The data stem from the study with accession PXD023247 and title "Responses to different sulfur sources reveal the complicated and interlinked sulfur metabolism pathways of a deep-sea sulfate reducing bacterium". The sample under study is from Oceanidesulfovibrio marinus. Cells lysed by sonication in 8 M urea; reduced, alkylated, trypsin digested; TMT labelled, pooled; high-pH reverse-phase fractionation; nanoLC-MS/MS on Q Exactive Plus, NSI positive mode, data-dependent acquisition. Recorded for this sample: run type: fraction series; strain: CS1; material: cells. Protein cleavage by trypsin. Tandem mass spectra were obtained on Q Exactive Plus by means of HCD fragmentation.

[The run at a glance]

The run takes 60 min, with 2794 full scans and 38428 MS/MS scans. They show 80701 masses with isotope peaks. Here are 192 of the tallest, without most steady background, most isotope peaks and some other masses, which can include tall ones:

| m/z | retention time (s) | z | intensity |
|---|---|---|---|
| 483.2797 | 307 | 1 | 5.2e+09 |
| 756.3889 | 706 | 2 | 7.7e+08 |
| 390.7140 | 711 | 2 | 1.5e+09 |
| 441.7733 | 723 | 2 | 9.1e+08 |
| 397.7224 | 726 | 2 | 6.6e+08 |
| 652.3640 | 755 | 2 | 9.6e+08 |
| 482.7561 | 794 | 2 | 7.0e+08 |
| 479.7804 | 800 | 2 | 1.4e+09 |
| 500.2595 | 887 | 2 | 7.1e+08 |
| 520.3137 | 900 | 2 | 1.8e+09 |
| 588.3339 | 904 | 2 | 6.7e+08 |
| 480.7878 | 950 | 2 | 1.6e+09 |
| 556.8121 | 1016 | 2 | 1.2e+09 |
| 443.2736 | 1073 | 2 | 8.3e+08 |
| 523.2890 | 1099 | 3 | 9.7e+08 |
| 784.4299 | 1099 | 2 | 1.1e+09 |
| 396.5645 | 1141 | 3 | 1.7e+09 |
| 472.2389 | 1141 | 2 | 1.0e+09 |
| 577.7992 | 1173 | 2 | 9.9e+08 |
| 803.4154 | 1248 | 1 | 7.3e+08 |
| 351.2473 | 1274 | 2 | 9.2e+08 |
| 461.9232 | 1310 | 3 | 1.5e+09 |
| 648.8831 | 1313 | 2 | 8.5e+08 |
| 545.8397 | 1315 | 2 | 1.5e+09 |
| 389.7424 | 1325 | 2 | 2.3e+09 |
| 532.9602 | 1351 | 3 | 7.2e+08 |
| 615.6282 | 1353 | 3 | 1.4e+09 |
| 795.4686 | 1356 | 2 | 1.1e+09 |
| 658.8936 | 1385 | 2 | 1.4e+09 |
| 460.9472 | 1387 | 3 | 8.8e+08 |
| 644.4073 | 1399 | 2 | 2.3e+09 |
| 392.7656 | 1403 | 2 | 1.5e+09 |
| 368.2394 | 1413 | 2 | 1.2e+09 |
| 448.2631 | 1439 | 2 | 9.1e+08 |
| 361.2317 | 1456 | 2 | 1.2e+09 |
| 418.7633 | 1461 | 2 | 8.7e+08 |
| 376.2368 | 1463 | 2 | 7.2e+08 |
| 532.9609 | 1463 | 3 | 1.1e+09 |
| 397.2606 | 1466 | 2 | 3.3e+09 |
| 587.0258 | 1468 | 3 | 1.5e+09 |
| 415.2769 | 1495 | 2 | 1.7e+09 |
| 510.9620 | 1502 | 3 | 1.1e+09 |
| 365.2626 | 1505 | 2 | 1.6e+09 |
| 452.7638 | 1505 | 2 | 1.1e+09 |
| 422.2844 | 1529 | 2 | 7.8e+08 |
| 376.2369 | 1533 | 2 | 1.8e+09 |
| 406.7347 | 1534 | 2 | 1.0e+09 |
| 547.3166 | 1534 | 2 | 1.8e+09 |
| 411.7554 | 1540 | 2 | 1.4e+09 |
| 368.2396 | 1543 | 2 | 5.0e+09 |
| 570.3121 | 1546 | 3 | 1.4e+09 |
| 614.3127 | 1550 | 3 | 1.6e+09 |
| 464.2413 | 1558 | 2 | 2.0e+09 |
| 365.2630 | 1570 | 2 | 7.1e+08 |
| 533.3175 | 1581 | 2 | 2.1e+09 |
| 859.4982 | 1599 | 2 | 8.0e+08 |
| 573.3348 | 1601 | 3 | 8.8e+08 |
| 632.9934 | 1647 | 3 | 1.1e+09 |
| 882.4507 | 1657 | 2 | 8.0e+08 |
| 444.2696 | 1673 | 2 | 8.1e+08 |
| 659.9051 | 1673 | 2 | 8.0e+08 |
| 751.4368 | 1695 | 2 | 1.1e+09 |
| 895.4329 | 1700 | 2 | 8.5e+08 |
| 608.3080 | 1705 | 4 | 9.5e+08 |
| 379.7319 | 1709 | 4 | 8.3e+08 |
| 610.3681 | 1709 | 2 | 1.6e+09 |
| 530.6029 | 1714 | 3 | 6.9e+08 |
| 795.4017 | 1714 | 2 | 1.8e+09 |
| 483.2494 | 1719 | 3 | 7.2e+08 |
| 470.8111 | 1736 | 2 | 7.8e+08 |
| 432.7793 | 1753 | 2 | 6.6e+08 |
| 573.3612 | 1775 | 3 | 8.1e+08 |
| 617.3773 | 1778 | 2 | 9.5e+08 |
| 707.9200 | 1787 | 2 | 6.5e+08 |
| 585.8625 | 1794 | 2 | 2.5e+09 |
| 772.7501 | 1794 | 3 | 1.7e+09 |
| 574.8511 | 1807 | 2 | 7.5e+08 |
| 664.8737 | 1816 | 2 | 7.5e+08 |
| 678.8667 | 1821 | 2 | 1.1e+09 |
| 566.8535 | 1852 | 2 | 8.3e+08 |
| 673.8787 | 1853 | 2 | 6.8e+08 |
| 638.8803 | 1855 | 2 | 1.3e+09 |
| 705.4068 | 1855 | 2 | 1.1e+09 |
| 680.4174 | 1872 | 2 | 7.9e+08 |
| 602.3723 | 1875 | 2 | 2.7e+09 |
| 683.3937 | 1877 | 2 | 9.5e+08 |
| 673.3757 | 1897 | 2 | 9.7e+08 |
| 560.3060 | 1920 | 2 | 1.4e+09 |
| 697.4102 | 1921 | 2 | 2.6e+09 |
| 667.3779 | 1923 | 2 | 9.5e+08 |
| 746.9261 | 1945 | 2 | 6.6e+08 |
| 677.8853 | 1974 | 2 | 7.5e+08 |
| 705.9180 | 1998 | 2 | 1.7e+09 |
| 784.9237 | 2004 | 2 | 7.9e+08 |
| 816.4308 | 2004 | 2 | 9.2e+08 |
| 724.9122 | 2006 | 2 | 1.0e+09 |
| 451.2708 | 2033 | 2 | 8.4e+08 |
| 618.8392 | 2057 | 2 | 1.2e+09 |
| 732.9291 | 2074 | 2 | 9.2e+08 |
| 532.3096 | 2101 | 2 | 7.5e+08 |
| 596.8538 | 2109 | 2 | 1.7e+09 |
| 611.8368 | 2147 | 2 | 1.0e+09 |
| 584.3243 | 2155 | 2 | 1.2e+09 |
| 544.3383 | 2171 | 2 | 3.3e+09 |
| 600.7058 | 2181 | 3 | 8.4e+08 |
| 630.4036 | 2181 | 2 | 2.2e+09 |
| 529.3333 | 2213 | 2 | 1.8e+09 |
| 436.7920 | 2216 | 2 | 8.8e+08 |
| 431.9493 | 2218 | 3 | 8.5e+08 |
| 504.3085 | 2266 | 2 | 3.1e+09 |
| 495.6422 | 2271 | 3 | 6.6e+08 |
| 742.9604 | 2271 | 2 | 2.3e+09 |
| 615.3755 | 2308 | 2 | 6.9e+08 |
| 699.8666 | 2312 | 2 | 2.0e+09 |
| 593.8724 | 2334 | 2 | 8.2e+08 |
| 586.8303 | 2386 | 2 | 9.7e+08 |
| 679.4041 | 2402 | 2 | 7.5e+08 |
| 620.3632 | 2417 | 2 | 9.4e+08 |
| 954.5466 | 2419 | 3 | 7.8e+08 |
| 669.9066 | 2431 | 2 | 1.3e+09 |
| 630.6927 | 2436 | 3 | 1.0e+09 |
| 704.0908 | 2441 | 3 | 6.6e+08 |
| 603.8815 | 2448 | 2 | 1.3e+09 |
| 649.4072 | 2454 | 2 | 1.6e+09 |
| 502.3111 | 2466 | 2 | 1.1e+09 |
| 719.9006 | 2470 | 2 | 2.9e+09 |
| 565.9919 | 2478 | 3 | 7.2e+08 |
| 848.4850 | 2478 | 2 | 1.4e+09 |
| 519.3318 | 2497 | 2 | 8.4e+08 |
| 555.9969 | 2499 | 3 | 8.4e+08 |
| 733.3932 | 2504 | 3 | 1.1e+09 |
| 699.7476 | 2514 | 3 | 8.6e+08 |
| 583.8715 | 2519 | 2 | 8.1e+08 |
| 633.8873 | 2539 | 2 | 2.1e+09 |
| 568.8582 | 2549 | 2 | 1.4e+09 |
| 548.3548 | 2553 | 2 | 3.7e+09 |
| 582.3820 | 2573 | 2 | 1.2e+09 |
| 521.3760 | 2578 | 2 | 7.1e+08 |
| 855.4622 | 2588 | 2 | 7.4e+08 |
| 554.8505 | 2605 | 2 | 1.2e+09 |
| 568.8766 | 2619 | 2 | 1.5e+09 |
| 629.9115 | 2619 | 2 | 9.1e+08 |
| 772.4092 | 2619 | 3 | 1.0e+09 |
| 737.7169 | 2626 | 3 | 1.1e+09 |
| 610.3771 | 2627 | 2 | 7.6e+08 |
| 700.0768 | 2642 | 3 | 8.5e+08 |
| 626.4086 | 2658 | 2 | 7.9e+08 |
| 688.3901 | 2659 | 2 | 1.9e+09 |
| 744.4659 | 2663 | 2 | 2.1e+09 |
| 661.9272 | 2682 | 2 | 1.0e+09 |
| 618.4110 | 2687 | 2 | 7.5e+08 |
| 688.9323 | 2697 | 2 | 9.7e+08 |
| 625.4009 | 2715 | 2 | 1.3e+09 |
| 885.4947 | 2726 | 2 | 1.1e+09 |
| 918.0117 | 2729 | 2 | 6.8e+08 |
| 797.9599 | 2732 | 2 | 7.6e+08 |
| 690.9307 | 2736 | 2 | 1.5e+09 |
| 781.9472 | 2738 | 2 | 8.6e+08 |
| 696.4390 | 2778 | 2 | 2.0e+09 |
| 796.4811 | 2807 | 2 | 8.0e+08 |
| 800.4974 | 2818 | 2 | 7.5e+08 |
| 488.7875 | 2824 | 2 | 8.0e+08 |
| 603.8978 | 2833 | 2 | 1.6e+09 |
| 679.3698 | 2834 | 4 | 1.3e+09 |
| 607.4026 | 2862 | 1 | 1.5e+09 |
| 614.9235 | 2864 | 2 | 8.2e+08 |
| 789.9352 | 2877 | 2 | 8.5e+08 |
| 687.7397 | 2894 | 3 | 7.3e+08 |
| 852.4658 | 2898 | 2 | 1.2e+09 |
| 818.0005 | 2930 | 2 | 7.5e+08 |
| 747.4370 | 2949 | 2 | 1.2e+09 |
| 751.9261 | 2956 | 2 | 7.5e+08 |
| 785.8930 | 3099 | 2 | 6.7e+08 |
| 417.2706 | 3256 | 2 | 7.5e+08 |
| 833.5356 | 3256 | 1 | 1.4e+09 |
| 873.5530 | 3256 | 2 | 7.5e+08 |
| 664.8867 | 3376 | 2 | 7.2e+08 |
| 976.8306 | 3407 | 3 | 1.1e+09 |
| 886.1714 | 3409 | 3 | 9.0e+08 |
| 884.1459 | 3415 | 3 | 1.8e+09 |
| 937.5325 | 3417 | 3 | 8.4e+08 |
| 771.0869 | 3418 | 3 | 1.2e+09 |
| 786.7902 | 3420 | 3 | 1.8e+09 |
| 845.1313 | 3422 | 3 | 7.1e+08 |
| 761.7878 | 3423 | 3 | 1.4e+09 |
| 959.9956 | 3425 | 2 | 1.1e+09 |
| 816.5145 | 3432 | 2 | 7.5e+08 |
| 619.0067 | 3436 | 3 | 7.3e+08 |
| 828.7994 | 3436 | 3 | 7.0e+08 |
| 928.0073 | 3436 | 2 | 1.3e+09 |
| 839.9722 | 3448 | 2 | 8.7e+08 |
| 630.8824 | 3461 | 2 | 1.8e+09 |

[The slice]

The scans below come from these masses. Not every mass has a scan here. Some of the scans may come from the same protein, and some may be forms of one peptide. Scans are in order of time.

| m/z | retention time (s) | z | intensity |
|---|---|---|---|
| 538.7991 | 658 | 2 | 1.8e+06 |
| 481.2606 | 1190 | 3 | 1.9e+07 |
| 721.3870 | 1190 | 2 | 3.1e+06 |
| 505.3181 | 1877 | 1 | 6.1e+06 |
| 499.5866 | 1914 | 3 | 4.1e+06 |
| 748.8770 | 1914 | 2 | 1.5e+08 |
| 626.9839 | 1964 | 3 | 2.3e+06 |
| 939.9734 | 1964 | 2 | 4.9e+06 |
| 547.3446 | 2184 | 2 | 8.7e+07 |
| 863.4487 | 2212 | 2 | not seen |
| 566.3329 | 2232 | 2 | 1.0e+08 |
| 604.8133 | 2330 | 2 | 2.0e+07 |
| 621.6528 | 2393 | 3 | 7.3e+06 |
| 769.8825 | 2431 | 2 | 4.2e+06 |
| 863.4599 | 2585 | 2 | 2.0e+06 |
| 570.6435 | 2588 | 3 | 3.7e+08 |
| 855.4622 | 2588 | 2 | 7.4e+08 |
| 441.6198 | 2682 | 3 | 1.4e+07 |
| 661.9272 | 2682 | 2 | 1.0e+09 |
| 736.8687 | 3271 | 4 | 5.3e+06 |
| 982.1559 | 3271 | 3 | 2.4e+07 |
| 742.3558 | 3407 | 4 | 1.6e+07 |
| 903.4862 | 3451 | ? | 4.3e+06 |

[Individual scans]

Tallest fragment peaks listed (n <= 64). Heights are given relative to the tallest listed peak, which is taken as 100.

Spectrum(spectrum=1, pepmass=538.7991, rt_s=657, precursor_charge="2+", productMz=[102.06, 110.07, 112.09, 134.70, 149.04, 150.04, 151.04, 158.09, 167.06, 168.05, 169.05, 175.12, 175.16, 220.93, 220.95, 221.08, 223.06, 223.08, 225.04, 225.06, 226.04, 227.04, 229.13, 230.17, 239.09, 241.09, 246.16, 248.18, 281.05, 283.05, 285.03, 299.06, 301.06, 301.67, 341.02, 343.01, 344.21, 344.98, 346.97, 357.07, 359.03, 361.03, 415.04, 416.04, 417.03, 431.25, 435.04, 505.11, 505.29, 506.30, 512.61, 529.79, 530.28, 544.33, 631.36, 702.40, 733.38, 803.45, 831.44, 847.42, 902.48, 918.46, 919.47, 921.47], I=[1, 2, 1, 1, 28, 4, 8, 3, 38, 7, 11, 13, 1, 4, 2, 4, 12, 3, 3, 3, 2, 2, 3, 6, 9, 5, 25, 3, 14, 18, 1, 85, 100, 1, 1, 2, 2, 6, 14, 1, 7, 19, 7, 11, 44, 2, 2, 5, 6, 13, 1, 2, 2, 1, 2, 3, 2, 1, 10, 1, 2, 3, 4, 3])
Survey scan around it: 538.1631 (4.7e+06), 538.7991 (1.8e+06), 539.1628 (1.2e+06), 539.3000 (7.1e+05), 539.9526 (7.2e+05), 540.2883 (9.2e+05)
Peptide candidates:
1. [TMT6plex]-NSLSAEAR	0.90
Protein: Glutamine synthetase (DQK91_03950, A0A6P1ZJN8)
Ions assigned: 246.16 y(2) | 175.12 y(1) | 831.44 b(6) | 230.17 cleaved tag | 702.40 b(5) | 158.09 y(1)-NH3 | 229.13 y(2)-NH3 | 530.28 prec-NH3 2+ | 344.21 b(1) | 631.36 b(4) | 733.38 y(7) | 529.79 prec-H2O 2+ | 431.25 b(2) | 902.48 b(7) | 102.06 Imm-E | 112.09 Imm-R-NH3 | 803.45 a(6) | 544.33 b(3)

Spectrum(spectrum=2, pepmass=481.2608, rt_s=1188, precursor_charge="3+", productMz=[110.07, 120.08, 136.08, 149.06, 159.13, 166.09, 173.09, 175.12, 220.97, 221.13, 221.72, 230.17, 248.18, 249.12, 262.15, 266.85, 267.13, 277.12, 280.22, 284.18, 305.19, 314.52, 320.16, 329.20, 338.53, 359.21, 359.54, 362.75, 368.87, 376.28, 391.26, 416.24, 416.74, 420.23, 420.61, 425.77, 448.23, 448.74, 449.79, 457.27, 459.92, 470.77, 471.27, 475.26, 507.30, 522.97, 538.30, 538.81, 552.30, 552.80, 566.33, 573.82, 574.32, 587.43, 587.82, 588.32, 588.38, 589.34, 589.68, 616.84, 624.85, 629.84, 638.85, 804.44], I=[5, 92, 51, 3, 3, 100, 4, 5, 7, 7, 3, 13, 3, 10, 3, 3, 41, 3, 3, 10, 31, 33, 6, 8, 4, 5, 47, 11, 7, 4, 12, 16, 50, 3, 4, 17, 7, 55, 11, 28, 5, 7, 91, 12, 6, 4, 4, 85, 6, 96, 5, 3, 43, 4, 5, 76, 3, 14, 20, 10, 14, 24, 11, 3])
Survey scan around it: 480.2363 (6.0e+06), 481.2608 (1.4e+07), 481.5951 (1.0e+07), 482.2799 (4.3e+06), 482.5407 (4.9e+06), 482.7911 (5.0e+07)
Peptide candidates:
1. [TMT6plex]-K[TMT6plex]HGC[Carbamidomethyl]YATF	0.99
Protein: Glutamine synthetase (DQK91_03950, A0A6P1ZJN8)
Ions assigned: 166.09 y(1) | 552.80 b(5) 2+ | 120.08 Imm-F | 471.27 b(4) 2+ | 588.32 b(6) 2+ | 136.08 Imm-Y | 267.13 y(2) | 629.84 b(7)-H2O 2+ | 230.17 cleaved tag | 475.26 prec-H2O 3+ | 391.26 b(3) 2+ | 362.75 b(2) 2+ | 638.85 b(7) 2+ | 249.12 y(2)-H2O | 320.16 y(3)-H2O | 110.07 Imm-H | 173.09 internal AT | 587.43 b(1)

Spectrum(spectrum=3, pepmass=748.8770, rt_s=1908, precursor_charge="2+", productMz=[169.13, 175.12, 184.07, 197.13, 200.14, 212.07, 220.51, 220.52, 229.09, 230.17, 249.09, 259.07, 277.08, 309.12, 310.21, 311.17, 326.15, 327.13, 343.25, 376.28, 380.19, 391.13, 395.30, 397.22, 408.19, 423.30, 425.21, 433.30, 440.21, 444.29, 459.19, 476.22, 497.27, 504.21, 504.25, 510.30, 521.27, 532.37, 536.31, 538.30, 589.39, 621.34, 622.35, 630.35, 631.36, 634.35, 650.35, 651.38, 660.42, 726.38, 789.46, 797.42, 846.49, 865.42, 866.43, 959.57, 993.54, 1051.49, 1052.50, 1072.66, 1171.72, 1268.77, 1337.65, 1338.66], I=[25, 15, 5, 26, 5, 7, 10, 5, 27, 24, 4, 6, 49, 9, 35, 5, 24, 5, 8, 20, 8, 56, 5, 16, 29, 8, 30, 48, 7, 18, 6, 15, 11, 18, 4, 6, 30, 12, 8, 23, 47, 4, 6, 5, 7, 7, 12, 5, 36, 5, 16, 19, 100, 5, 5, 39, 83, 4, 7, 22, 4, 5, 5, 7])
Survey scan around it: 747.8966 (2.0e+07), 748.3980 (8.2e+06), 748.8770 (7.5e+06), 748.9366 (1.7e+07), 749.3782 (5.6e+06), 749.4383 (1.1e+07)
Peptide candidates:
1. M[Oxidation]ENIPVFNC[Carbamidomethyl]K[TMT6plex]	0.99
Protein: Glutamine synthetase (DQK91_03950, A0A6P1ZJN8)
Ions assigned: 993.54 y(6) | 391.13 b(3) | 277.08 b(2) | 310.21 internal IPV | 230.17 cleaved tag | 376.28 y(1) | 797.42 y(4) | 504.21 b(4) | 476.22 a(4) | 650.35 y(3) | 497.27 y(6) 2+ | 536.31 y(2) | 440.21 b(4)-CH4SO | 259.07 b(2)-H2O | 327.13 b(3)-CH4SO | 249.09 a(2)

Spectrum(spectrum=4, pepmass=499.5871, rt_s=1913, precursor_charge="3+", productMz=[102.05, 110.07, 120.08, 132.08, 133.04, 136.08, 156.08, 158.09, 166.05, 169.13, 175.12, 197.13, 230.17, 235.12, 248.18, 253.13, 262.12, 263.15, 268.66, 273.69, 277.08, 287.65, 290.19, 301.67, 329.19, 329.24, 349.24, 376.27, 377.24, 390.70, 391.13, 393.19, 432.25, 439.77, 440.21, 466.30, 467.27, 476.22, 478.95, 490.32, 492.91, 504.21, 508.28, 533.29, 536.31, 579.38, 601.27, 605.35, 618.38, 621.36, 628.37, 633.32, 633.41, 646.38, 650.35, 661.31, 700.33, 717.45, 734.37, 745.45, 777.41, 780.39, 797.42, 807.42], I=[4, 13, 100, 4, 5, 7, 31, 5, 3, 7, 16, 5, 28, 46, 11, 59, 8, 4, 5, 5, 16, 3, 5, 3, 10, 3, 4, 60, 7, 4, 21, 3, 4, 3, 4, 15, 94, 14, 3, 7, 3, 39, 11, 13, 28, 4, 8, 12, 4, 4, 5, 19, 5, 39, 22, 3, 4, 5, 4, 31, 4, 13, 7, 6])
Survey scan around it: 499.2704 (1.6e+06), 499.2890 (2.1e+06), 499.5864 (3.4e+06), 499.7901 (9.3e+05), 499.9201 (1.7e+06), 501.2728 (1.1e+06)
Same neutral mass as scan 3, at another charge and at about the same time. Shared peaks include scan 3's b(2), b(3), b(4), y(1), y(2), y(3) and y(4).
Peptide candidates:
1. M[Oxidation]ENIPVFNC[Carbamidomethyl]K[TMT6plex]	0.99
Protein: Glutamine synthetase (DQK91_03950, A0A6P1ZJN8)
Ions assigned: 120.08 Imm-F | 376.27 y(1) | 504.21 b(4) | 536.31 y(2) | 230.17 cleaved tag | 650.35 y(3) | 391.13 b(3) | 633.32 y(3)-NH3 | 277.08 b(2) | 476.22 a(4) | 780.39 y(4)-NH3 | 601.27 b(5) | 797.42 y(4) | 268.66 y(2) 2+ | 133.04 Imm-C(cam) | 700.33 b(6) | 102.05 Imm-E | 390.70 y(4)-NH3 2+ | 440.21 b(4)-CH4SO

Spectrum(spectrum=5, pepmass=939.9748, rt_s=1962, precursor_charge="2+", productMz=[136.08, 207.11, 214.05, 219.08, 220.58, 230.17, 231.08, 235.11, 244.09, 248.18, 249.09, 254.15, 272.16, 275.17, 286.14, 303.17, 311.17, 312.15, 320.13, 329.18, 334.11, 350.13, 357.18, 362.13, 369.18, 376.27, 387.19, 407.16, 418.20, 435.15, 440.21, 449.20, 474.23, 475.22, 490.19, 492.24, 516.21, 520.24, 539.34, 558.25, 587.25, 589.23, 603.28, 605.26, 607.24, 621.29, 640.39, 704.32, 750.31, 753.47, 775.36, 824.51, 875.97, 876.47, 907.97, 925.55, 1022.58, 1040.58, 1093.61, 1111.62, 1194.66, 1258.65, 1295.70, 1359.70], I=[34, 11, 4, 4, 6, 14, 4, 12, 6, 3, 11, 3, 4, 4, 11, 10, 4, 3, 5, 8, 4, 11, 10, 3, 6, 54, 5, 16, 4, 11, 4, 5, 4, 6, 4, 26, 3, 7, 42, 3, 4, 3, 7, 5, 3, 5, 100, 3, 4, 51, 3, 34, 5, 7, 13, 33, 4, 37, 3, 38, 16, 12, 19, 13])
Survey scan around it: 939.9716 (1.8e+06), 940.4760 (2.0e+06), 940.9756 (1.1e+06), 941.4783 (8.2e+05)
Peptide candidates:
1. YADGLTM[Oxidation]ADTAITYK[TMT6plex]	0.99
Protein: Glutamine synthetase (DQK91_03950, A0A6P1ZJN8)
Ions assigned: 640.39 y(3) | 376.27 y(1) | 753.47 y(4) | 539.34 y(2) | 1111.62 y(8) | 1040.58 y(7) | 136.08 Imm-Y | 824.51 y(5) | 925.55 y(6) | 492.24 a(5) | 1295.70 y(10)-CH4SO | 407.16 b(4) | 1194.66 y(9)-CH4SO | 230.17 cleaved tag | 1359.70 y(10) | 907.97 prec-CH4SO 2+ | 1258.65 y(9) | 235.11 b(2) | 435.15 internal TM[Oxidation]AD | 249.09 internal TM[Oxidation] | 207.11 a(2) | 350.13 b(3) | 286.14 internal DGL | 357.18 internal ADGL | 603.28 b(6)-H2O | 520.24 b(5) | 244.09 internal ADG | 387.19 internal DGLT | 621.29 b(6) | 320.13 internal TM[Oxidation]A | 231.08 internal TM[Oxidation]-H2O | 750.31 b(7)-H2O | 219.08 internal M[Oxidation]A | 272.16 internal GLT | 334.11 internal M[Oxidation]AD | 1022.58 y(7)-H2O | 254.15 internal GLT-H2O | 1093.61 y(8)-H2O | 704.32 b(7)-CH4SO | 775.36 b(8)-CH4SO

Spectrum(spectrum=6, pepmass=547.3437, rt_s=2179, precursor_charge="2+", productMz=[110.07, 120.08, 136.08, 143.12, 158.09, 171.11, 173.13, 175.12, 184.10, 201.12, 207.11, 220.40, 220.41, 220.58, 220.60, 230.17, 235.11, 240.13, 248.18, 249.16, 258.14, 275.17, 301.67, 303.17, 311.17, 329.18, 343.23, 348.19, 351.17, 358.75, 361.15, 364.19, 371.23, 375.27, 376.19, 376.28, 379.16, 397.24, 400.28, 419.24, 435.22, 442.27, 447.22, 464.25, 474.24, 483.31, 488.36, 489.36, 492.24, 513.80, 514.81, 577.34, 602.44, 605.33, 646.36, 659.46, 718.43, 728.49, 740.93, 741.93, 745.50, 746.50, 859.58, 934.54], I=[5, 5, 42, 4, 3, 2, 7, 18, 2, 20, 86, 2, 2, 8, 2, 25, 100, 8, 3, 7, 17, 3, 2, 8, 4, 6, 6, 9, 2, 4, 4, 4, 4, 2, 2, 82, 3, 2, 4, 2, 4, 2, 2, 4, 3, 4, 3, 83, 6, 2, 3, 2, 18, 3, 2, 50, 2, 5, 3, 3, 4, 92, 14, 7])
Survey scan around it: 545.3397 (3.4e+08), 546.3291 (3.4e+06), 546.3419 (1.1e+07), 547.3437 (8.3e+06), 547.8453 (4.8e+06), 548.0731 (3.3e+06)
Peptide candidates:
1. AYISGLLK[TMT6plex]	0.99
Protein: Glutamine synthetase (DQK91_03950, A0A6P1ZJN8)
Ions assigned: 235.11 b(2) | 746.50 y(5) | 207.11 a(2) | 489.36 y(2) | 376.28 y(1) | 659.46 y(4) | 136.08 Imm-Y | 230.17 cleaved tag | 201.12 internal IS | 602.44 y(3) | 258.14 internal ISG | 859.58 y(6) | 348.19 b(3) | 240.13 internal ISG-H2O | 173.13 internal IS-CO | 492.24 b(5) | 728.49 y(5)-H2O | 371.23 internal ISGL | 143.12 internal GL-CO | 464.25 a(5) | 364.19 internal YIS | 435.22 b(4) | 474.24 b(5)-H2O | 605.33 b(6) | 171.11 internal GL | 577.34 a(6)

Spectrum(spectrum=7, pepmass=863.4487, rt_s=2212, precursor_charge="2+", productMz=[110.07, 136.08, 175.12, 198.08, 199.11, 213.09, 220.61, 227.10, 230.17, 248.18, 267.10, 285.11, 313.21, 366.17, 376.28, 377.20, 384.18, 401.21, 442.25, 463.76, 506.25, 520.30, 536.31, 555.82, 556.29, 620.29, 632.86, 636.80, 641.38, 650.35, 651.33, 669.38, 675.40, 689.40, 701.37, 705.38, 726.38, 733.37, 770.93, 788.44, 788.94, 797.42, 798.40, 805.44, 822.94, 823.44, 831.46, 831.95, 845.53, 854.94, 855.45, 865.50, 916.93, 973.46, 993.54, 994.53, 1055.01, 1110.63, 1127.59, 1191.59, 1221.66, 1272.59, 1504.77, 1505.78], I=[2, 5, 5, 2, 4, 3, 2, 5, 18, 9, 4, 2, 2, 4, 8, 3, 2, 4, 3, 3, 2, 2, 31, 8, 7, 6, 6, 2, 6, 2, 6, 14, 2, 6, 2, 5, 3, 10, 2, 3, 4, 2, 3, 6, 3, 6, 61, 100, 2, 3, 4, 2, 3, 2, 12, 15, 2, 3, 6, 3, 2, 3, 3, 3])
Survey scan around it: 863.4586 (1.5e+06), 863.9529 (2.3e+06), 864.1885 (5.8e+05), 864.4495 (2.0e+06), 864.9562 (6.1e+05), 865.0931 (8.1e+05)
Relative to scan 4, the neutral mass is about 229.14 Da heavier. The peaks in common include that scan's y(1), y(2), y(3) and y(4).
Peptide candidates:
1. [TMT6plex]-M[Oxidation]ENIPVFNC[Carbamidomethyl]K[TMT6plex]	0.90
Protein: Glutamine synthetase (DQK91_03950, A0A6P1ZJN8)
Ions assigned: 831.95 prec-CH4SO 2+ isotope | 831.46 prec-CH4SO 2+ | 536.31 y(2) | 230.17 cleaved tag | 669.38 b(4)-CH4SO | 993.54 y(6) | 733.37 b(4) | 376.28 y(1) | 620.29 b(3) | 705.38 a(4) | 855.45 prec-NH3 2+ isotope | 442.25 b(2)-CH4SO | 854.94 prec-NH3 2+ | 377.20 b(1) | 865.50 b(6)-CH4SO | 797.42 y(4) | 650.35 y(3) | 506.25 b(2)

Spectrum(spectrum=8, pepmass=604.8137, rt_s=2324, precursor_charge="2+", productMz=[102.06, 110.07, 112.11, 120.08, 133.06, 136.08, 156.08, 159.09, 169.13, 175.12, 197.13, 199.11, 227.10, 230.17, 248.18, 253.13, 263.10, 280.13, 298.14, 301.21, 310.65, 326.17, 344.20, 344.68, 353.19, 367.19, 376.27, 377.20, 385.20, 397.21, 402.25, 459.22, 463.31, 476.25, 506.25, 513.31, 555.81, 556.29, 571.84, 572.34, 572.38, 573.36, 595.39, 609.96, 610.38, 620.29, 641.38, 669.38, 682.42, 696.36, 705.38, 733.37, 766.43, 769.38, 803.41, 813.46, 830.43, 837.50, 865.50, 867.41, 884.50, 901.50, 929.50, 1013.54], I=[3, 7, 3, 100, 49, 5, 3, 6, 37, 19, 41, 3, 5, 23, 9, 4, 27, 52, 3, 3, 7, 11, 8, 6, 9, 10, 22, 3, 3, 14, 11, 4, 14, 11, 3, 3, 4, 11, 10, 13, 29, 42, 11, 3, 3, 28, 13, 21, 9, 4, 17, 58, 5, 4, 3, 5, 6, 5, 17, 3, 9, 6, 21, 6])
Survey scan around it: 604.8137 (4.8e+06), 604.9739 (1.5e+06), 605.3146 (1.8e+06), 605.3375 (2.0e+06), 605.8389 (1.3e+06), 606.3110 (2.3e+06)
Compared with scan 7, this peptide measures about 517.27 Da lighter. Shared peaks include scan 7's b(1), b(2), b(3) and b(4).
Peptide candidates:
1. [TMT6plex]-M[Oxidation]ENIPVFN	0.99
Protein: Glutamine synthetase (DQK91_03950, A0A6P1ZJN8)
Ions assigned: 120.08 Imm-F | 733.37 b(4) | 280.13 y(2) | 133.06 y(1) | 620.29 b(3) | 263.10 y(2)-NH3 | 230.17 cleaved tag | 669.38 b(4)-CH4SO | 929.50 b(6) | 705.38 a(4) | 865.50 b(6)-CH4SO | 476.25 y(4) | 556.29 b(3)-CH4SO | 344.20 internal PVF | 901.50 a(6) | 830.43 b(5) | 766.43 b(5)-CH4SO | 459.22 y(4)-NH3 | 377.20 b(1) | 102.06 Imm-E | 506.25 b(2)

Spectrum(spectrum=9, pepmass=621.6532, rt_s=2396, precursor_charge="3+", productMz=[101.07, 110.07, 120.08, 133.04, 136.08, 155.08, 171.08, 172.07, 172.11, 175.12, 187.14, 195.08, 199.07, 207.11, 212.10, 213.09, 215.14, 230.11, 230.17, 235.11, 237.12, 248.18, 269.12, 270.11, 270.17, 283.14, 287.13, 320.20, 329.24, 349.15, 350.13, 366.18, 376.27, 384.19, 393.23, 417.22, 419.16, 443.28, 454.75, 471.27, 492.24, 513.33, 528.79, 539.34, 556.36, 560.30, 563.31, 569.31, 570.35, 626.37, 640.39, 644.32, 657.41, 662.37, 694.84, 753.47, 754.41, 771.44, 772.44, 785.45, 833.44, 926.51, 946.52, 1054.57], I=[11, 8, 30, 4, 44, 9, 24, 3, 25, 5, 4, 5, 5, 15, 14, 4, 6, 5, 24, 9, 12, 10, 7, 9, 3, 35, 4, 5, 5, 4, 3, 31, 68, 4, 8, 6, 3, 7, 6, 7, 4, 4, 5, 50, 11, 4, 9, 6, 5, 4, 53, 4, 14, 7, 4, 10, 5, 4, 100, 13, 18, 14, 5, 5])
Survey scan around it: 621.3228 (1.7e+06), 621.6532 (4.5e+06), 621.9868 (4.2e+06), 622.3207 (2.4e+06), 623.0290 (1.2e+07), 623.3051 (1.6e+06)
Compared with scan 5, the neutral mass is about 16.00 Da lighter. Recurring here: scan 5's b(2), b(3), y(1), y(2), y(3) and y(4).
Peptide candidates:
1. YADGLTMADTAITYK[TMT6plex]	0.80
Protein: Glutamine synthetase (DQK91_03950, A0A6P1ZJN8), if the peptide is right
Ions assigned: 376.27 y(1) | 640.39 y(3) | 539.34 y(2) | 136.08 Imm-Y | 230.17 cleaved tag | 207.11 a(2) | 753.47 y(4) | 235.11 b(2) | 270.17 y(2) 2+ | 419.16 internal TMAD | 350.13 b(3)

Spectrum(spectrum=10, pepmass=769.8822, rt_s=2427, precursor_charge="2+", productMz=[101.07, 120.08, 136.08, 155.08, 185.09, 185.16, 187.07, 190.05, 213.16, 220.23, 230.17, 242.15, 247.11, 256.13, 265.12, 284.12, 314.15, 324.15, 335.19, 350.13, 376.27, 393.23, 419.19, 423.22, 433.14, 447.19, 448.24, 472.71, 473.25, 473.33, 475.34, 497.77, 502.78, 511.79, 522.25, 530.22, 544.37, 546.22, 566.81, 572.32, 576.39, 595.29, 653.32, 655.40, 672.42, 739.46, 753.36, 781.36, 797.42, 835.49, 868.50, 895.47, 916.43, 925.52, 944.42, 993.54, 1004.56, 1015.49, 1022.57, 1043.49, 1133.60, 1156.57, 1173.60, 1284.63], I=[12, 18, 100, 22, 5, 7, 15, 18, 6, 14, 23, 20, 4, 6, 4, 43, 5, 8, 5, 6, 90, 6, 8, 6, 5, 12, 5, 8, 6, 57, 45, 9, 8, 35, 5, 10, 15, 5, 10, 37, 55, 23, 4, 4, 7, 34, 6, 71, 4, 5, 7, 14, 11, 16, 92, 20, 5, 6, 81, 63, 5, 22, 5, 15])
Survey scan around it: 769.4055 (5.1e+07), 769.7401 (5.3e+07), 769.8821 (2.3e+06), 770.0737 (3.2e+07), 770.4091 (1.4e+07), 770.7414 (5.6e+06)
Compared with scan 4, this peptide measures about 42.01 Da heavier. Shared peaks include scan 4's y(1) and y(4). Moved by the same mass: scan 4's b(3) to 433.14, b(4) to 546.22.
Peptide candidates:
1. [Acetyl]-M[Oxidation]ENIPVFNC[Carbamidomethyl]K[TMT6plex]	0.90
Protein: Glutamine synthetase (DQK91_03950, A0A6P1ZJN8)
Ions assigned: 376.27 y(1) | 230.17 cleaved tag | 993.54 y(6) | 120.08 Imm-F | 190.05 b(1) | 546.22 b(4) | 433.14 b(3) | 797.42 y(4)
Probably mixed in: [TMT6plex]-YSDGEYVLQPGEYTVK[TMT6plex] [z=3] - 475.34 y(2) | 576.39 y(3) | 595.29 b(3) | 739.46 y(4) | 781.36 b(5) | 868.50 y(5) | 925.52 y(6) | 944.42 b(6) | 1022.57 y(7) | 1043.49 b(7) | 1156.57 b(8) | 1284.63 b(9)

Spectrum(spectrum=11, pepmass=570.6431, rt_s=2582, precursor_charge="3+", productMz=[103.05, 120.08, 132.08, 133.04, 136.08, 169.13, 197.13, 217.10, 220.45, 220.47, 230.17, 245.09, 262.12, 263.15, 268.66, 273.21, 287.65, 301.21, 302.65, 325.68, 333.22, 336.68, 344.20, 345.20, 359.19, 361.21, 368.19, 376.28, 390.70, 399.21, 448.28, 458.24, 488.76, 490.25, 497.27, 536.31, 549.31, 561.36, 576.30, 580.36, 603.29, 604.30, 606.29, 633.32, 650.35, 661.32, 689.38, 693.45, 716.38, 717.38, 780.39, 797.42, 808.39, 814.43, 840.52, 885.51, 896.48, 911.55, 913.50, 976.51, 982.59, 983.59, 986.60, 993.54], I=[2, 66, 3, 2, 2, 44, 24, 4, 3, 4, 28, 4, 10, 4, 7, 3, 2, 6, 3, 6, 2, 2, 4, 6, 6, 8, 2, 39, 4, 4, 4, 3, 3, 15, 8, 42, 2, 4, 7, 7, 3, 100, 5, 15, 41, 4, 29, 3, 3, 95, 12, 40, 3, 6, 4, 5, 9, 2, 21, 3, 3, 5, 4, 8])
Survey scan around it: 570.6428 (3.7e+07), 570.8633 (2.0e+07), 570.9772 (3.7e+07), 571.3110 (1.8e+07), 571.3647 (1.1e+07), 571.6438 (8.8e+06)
Compared with scan 7, the neutral mass is about 15.98 Da lighter. Shared peaks include that scan's y(1), y(2), y(3), y(4) and y(6).
Peptide candidates:
1. [TMT6plex]-MENIPVFNC[Carbamidomethyl]K[TMT6plex]	0.99
Protein: Glutamine synthetase (DQK91_03950, A0A6P1ZJN8)
Ions assigned: 604.30 b(3) | 717.38 b(4) | 120.08 Imm-F | 169.13 internal PV-CO | 536.31 y(2) | 650.35 y(3) | 797.42 y(4) | 376.28 y(1) | 689.38 a(4) | 230.17 cleaved tag | 197.13 internal PV | 913.50 b(6) | 490.25 b(2) | 633.32 y(3)-NH3 | 780.39 y(4)-NH3 | 262.12 internal FN | 896.48 y(5) | 993.54 y(6) | 361.21 b(1) | 497.27 y(6) 2+ | 576.30 a(3) | 268.66 y(2) 2+ | 814.43 b(5) | 325.68 y(3) 2+ | 885.51 a(6) | 390.70 y(4)-NH3 2+ | 399.21 y(4) 2+ | 344.20 internal PVF | 976.51 y(6)-NH3 | 488.76 y(6)-NH3 2+ | 458.24 internal PVFN | 133.04 Imm-C(cam) | 333.22 a(1)

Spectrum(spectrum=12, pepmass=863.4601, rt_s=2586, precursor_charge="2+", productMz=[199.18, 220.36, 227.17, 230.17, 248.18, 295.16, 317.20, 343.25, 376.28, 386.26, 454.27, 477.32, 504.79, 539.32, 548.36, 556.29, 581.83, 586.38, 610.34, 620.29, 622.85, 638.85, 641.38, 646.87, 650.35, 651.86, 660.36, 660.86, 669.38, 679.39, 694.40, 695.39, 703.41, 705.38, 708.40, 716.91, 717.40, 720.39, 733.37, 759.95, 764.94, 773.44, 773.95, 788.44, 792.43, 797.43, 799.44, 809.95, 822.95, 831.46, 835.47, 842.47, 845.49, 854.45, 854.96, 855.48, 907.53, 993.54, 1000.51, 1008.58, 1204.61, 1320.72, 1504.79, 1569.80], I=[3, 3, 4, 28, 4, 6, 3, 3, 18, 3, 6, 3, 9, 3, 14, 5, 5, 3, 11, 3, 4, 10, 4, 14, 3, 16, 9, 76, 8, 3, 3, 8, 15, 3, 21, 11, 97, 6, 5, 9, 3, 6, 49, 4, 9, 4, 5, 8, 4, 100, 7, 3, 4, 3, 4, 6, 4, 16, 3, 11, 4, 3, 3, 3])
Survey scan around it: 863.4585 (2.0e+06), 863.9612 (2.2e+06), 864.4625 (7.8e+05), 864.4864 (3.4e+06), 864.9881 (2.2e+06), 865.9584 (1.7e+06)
The same precursor as scan 7, but 6 min later. Shared peaks include that scan's b(3), b(4), y(1), y(3) and y(6).
Peptide candidates:
1. [TMT6plex]-M[Oxidation]ENIPVFNC[Carbamidomethyl]K[TMT6plex]	0.90
Protein: Glutamine synthetase (DQK91_03950, A0A6P1ZJN8)
Ions assigned: 831.46 prec-CH4SO 2+ | 230.17 cleaved tag | 376.28 y(1) | 993.54 y(6) | 669.38 b(4)-CH4SO | 556.29 b(3)-CH4SO | 733.37 b(4) | 854.96 prec-H2O 2+ isotope | 705.38 a(4) | 620.29 b(3) | 854.45 prec-H2O 2+ | 650.35 y(3)

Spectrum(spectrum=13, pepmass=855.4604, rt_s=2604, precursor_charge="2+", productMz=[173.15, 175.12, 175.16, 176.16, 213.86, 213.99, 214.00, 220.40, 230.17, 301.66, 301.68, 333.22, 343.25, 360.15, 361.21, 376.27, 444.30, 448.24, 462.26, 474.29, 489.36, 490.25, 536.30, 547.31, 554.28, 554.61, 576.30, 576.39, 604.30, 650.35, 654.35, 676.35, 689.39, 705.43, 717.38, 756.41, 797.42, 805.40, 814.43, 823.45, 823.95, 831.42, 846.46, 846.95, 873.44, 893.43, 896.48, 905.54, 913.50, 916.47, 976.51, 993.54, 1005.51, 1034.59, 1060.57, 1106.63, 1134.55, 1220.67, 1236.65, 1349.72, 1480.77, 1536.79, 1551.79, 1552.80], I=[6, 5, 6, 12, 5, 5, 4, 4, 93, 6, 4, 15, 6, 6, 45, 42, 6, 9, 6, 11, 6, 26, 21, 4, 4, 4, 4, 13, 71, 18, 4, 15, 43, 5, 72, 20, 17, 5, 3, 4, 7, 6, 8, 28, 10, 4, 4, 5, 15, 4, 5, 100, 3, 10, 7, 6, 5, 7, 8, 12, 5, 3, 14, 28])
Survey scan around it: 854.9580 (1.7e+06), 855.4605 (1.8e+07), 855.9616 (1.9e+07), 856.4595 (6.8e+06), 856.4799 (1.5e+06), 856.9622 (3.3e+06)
Same neutral mass as scan 11, at another charge and at about the same time. The peaks in common include that scan's b(5), b(6), y(1), y(2), y(3), y(4), y(5) and y(6).
Peptide candidates:
1. [TMT6plex]-MENIPVFNC[Carbamidomethyl]K[TMT6plex]	0.99
Protein: Glutamine synthetase (DQK91_03950, A0A6P1ZJN8)
Ions assigned: 993.54 y(6) | 230.17 cleaved tag | 717.38 b(4) | 604.30 b(3) | 361.21 b(1) | 689.39 a(4) | 376.27 y(1) | 846.95 prec-NH3 2+ | 490.25 b(2) | 536.30 y(2) | 650.35 y(3) | 797.42 y(4) | 913.50 b(6) | 333.22 a(1) | 1349.72 y(9) | 846.46 prec-H2O 2+ | 1060.57 b(7) | 1220.67 y(8) | 462.26 a(2) | 1106.63 y(7) | 976.51 y(6)-NH3 | 896.48 y(5) | 576.30 a(3) | 814.43 b(5)

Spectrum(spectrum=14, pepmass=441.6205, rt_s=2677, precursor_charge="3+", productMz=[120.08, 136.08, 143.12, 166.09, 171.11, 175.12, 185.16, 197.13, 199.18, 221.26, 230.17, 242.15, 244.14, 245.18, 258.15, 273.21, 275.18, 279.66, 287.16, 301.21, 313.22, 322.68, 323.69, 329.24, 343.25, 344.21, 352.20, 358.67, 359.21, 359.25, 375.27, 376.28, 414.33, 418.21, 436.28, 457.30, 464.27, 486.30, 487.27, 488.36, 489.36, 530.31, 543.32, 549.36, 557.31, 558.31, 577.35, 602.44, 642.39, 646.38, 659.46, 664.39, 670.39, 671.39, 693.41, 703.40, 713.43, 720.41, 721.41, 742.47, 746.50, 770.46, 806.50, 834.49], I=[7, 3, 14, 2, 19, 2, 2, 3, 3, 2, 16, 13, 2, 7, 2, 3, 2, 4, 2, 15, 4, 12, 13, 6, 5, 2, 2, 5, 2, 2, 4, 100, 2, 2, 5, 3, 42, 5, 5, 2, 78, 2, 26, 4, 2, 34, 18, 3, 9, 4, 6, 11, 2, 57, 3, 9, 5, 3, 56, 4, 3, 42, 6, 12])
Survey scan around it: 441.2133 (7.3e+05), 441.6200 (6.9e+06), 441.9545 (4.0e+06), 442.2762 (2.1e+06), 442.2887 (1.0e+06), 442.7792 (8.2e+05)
Relative to scan 6, this peptide measures about 229.17 Da heavier. Shared peaks include that scan's y(1), y(2), y(3), y(4) and y(5). Shifted by that mass: scan 6's b(2) to 464.27, b(3) to 577.35, b(4) to 664.39, b(5) to 721.41, b(6) to 834.49.
Peptide candidates:
1. [TMT6plex]-AYISGLLK[TMT6plex]	0.99
Protein: Glutamine synthetase (DQK91_03950, A0A6P1ZJN8)
Ions assigned: 376.28 y(1) | 489.36 y(2) | 721.41 b(5) | 464.27 b(2) | 171.11 internal GL | 577.35 b(3) | 230.17 cleaved tag | 301.21 b(1) | 143.12 internal GL-CO | 834.49 b(6) | 664.39 b(4) | 703.40 b(5)-H2O | 245.18 y(2) 2+ | 659.46 y(4) | 806.50 a(6) | 436.28 a(2) | 646.38 b(4)-H2O | 549.36 a(3) | 136.08 Imm-Y | 602.44 y(3) | 746.50 y(5) | 273.21 a(1) | 693.41 a(5) | 258.15 internal ISG | 359.25 y(1)-NH3

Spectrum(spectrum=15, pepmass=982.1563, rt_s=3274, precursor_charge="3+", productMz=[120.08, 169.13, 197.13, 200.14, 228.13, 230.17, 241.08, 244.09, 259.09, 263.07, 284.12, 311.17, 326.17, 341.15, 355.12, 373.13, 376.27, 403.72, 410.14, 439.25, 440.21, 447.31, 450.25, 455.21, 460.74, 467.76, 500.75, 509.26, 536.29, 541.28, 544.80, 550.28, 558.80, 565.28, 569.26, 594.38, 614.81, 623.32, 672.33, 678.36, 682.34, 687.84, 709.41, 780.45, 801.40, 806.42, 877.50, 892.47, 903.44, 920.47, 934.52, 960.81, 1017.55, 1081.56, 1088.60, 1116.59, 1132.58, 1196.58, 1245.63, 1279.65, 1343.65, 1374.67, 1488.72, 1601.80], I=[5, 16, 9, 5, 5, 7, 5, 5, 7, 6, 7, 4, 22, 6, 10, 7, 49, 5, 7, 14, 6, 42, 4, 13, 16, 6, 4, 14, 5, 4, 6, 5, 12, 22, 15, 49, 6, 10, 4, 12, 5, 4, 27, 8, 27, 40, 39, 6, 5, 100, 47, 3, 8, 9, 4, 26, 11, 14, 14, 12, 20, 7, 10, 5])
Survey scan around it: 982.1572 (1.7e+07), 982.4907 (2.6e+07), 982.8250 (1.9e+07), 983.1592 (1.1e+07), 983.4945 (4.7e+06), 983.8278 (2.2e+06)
Peptide candidates:
1. [TMT6plex]-GYDLQNPVEENIFDM[Oxidation]GPADFAK[TMT6plex]	0.99
Protein: Glutamine synthetase (DQK91_03950, A0A6P1ZJN8)
Ions assigned: 920.47 b(6) | 594.38 y(3) | 376.27 y(1) | 934.52 y(7) | 447.31 y(2) | 806.42 b(5) | 877.50 y(6) | 709.41 y(4) | 1116.59 b(8) | 326.17 internal PVE | 565.28 b(3) | 1343.65 y(10) | 169.13 internal PV-CO | 569.26 internal PVEEN | 1196.58 y(9) | 439.25 y(6) 2+ | 1245.63 b(9) | 455.21 internal PVEE | 1279.65 y(10)-CH4SO | 678.36 b(4) | 1132.58 y(9)-CH4SO | 1488.72 b(11) | 355.12 internal EEN-H2O | 197.13 internal PV | 1081.56 y(8) | 780.45 y(5) | 1017.55 y(8)-CH4SO | 373.13 internal EEN | 259.09 internal EE | 230.17 cleaved tag | 284.12 internal PAD | 1374.67 b(10) | 410.14 internal FDM[Oxidation] | 263.07 internal DM[Oxidation] | 892.47 a(6) | 341.15 internal GPAD | 467.76 y(7) 2+ | 440.21 internal NPVE | 682.34 internal PVEENI | 1601.80 b(12) | 120.08 Imm-F | 241.08 internal EE-H2O | 903.44 b(6)-NH3 | 228.13 internal NI | 200.14 internal NI-CO | 244.09 internal EN | 311.17 internal NPV | 450.25 b(2) | 541.28 y(8) 2+ | 672.33 y(10) 2+ | 1088.60 a(8) | 960.81 prec-CH4SO 3+

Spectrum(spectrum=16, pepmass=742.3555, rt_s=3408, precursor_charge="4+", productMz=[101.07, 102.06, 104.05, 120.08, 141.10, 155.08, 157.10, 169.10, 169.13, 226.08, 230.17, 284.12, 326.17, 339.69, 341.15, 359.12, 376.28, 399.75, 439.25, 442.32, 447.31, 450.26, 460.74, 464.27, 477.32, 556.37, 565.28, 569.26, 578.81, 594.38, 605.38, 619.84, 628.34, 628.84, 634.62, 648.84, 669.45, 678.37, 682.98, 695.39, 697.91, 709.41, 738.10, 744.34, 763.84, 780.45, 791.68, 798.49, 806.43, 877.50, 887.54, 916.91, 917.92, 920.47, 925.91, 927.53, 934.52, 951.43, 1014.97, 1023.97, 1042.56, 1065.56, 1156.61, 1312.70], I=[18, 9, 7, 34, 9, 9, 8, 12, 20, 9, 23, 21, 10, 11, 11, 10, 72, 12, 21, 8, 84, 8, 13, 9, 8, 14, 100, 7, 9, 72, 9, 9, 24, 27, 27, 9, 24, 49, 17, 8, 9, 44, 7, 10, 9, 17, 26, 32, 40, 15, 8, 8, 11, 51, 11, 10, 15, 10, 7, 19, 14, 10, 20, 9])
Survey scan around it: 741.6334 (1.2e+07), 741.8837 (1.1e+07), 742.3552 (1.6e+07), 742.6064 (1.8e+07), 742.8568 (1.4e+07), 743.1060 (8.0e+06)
Against scan 15, the neutral mass is about 21.95 Da heavier. Recurring here: scan 15's y(1), y(2), y(3), y(4), y(5), y(6), y(6) 2+ and y(7).
Peptide candidates:
1. [TMT6plex]-GYDLQNPVEENIFDMGPADFAK[TMT6plex] plus a calcium ion in place of two protons (+37.947 Da), site not determined	0.90
Protein: Glutamine synthetase (DQK91_03950, A0A6P1ZJN8)
Ions assigned: 565.28 b(3) | 447.31 y(2) | 376.28 y(1) | 594.38 y(3) | 920.47 b(6) | 678.37 b(4) | 709.41 y(4) | 806.43 b(5) | 120.08 Imm-F | 230.17 cleaved tag | 439.25 y(6) 2+ | 284.12 internal PAD | 1023.97 y(16) 2+ | 101.07 Imm-Q | 780.45 y(5) | 934.52 y(7) | 877.50 y(6) | 169.10 internal PA | 341.15 internal GPAD | 925.91 y(14) 2+ | 1065.56 y(8) | 326.17 internal PVE | 102.06 Imm-E | 141.10 internal PA-CO | 155.08 internal GP | 450.26 b(2) | 916.91 y(14)-H2O 2+ | 738.10 prec-NH3 4+ | 1014.97 y(16)-H2O 2+ | 104.05 Imm-M | 569.26 internal PVEEN

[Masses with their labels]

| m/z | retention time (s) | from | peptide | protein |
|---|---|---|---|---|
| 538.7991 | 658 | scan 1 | [TMT6plex]-NSLSAEAR | Glutamine synthetase (A0A6P1ZJN8) |
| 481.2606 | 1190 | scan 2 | [TMT6plex]-K[TMT6plex]HGC[Carbamidomethyl]YATF | Glutamine synthetase (A0A6P1ZJN8) |
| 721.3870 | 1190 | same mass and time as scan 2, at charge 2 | [TMT6plex]-K[TMT6plex]HGC[Carbamidomethyl]YATF | Glutamine synthetase (A0A6P1ZJN8) |
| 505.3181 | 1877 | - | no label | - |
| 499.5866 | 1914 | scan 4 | M[Oxidation]ENIPVFNC[Carbamidomethyl]K[TMT6plex] | Glutamine synthetase (A0A6P1ZJN8) |
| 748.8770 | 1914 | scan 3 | M[Oxidation]ENIPVFNC[Carbamidomethyl]K[TMT6plex] | Glutamine synthetase (A0A6P1ZJN8) |
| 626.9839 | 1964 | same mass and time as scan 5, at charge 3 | YADGLTM[Oxidation]ADTAITYK[TMT6plex] | Glutamine synthetase (A0A6P1ZJN8) |
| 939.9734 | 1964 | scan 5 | YADGLTM[Oxidation]ADTAITYK[TMT6plex] | Glutamine synthetase (A0A6P1ZJN8) |
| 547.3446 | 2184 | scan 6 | AYISGLLK[TMT6plex] | Glutamine synthetase (A0A6P1ZJN8) |
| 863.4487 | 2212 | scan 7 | [TMT6plex]-M[Oxidation]ENIPVFNC[Carbamidomethyl]K[TMT6plex] | Glutamine synthetase (A0A6P1ZJN8) |
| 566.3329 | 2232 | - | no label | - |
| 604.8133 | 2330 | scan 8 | [TMT6plex]-M[Oxidation]ENIPVFN | Glutamine synthetase (A0A6P1ZJN8) |
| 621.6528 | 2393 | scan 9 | YADGLTMADTAITYK[TMT6plex] (uncertain) | Glutamine synthetase (A0A6P1ZJN8), if the peptide is right |
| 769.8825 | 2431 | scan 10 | [Acetyl]-M[Oxidation]ENIPVFNC[Carbamidomethyl]K[TMT6plex] | Glutamine synthetase (A0A6P1ZJN8) |
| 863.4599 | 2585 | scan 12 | [TMT6plex]-M[Oxidation]ENIPVFNC[Carbamidomethyl]K[TMT6plex] | Glutamine synthetase (A0A6P1ZJN8) |
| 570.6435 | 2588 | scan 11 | [TMT6plex]-MENIPVFNC[Carbamidomethyl]K[TMT6plex] | Glutamine synthetase (A0A6P1ZJN8) |
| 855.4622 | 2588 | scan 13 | [TMT6plex]-MENIPVFNC[Carbamidomethyl]K[TMT6plex] | Glutamine synthetase (A0A6P1ZJN8) |
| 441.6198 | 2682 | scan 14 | [TMT6plex]-AYISGLLK[TMT6plex] | Glutamine synthetase (A0A6P1ZJN8) |
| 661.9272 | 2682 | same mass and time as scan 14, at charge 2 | [TMT6plex]-AYISGLLK[TMT6plex] | Glutamine synthetase (A0A6P1ZJN8) |
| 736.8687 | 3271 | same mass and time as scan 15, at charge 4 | [TMT6plex]-GYDLQNPVEENIFDM[Oxidation]GPADFAK[TMT6plex] | Glutamine synthetase (A0A6P1ZJN8) |
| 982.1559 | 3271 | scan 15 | [TMT6plex]-GYDLQNPVEENIFDM[Oxidation]GPADFAK[TMT6plex] | Glutamine synthetase (A0A6P1ZJN8) |
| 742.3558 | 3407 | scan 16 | [TMT6plex]-GYDLQNPVEENIFDMGPADFAK[TMT6plex] with a calcium ion in place of two protons (+37.947 Da) (unlocalised) | Glutamine synthetase (A0A6P1ZJN8) |
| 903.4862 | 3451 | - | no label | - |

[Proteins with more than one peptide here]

- Scans 1, 2, 3, 4, 5, 6, 7, 8, 10, 11, 12, 13, 14, 15 and 16: 7 peptides of Glutamine synthetase (DQK91_03950, A0A6P1ZJN8). These scans cover residues 1-10, 202-216, 225-232, 266-281 and 365-386 of its 448 residues. Scan 9 may belong here too.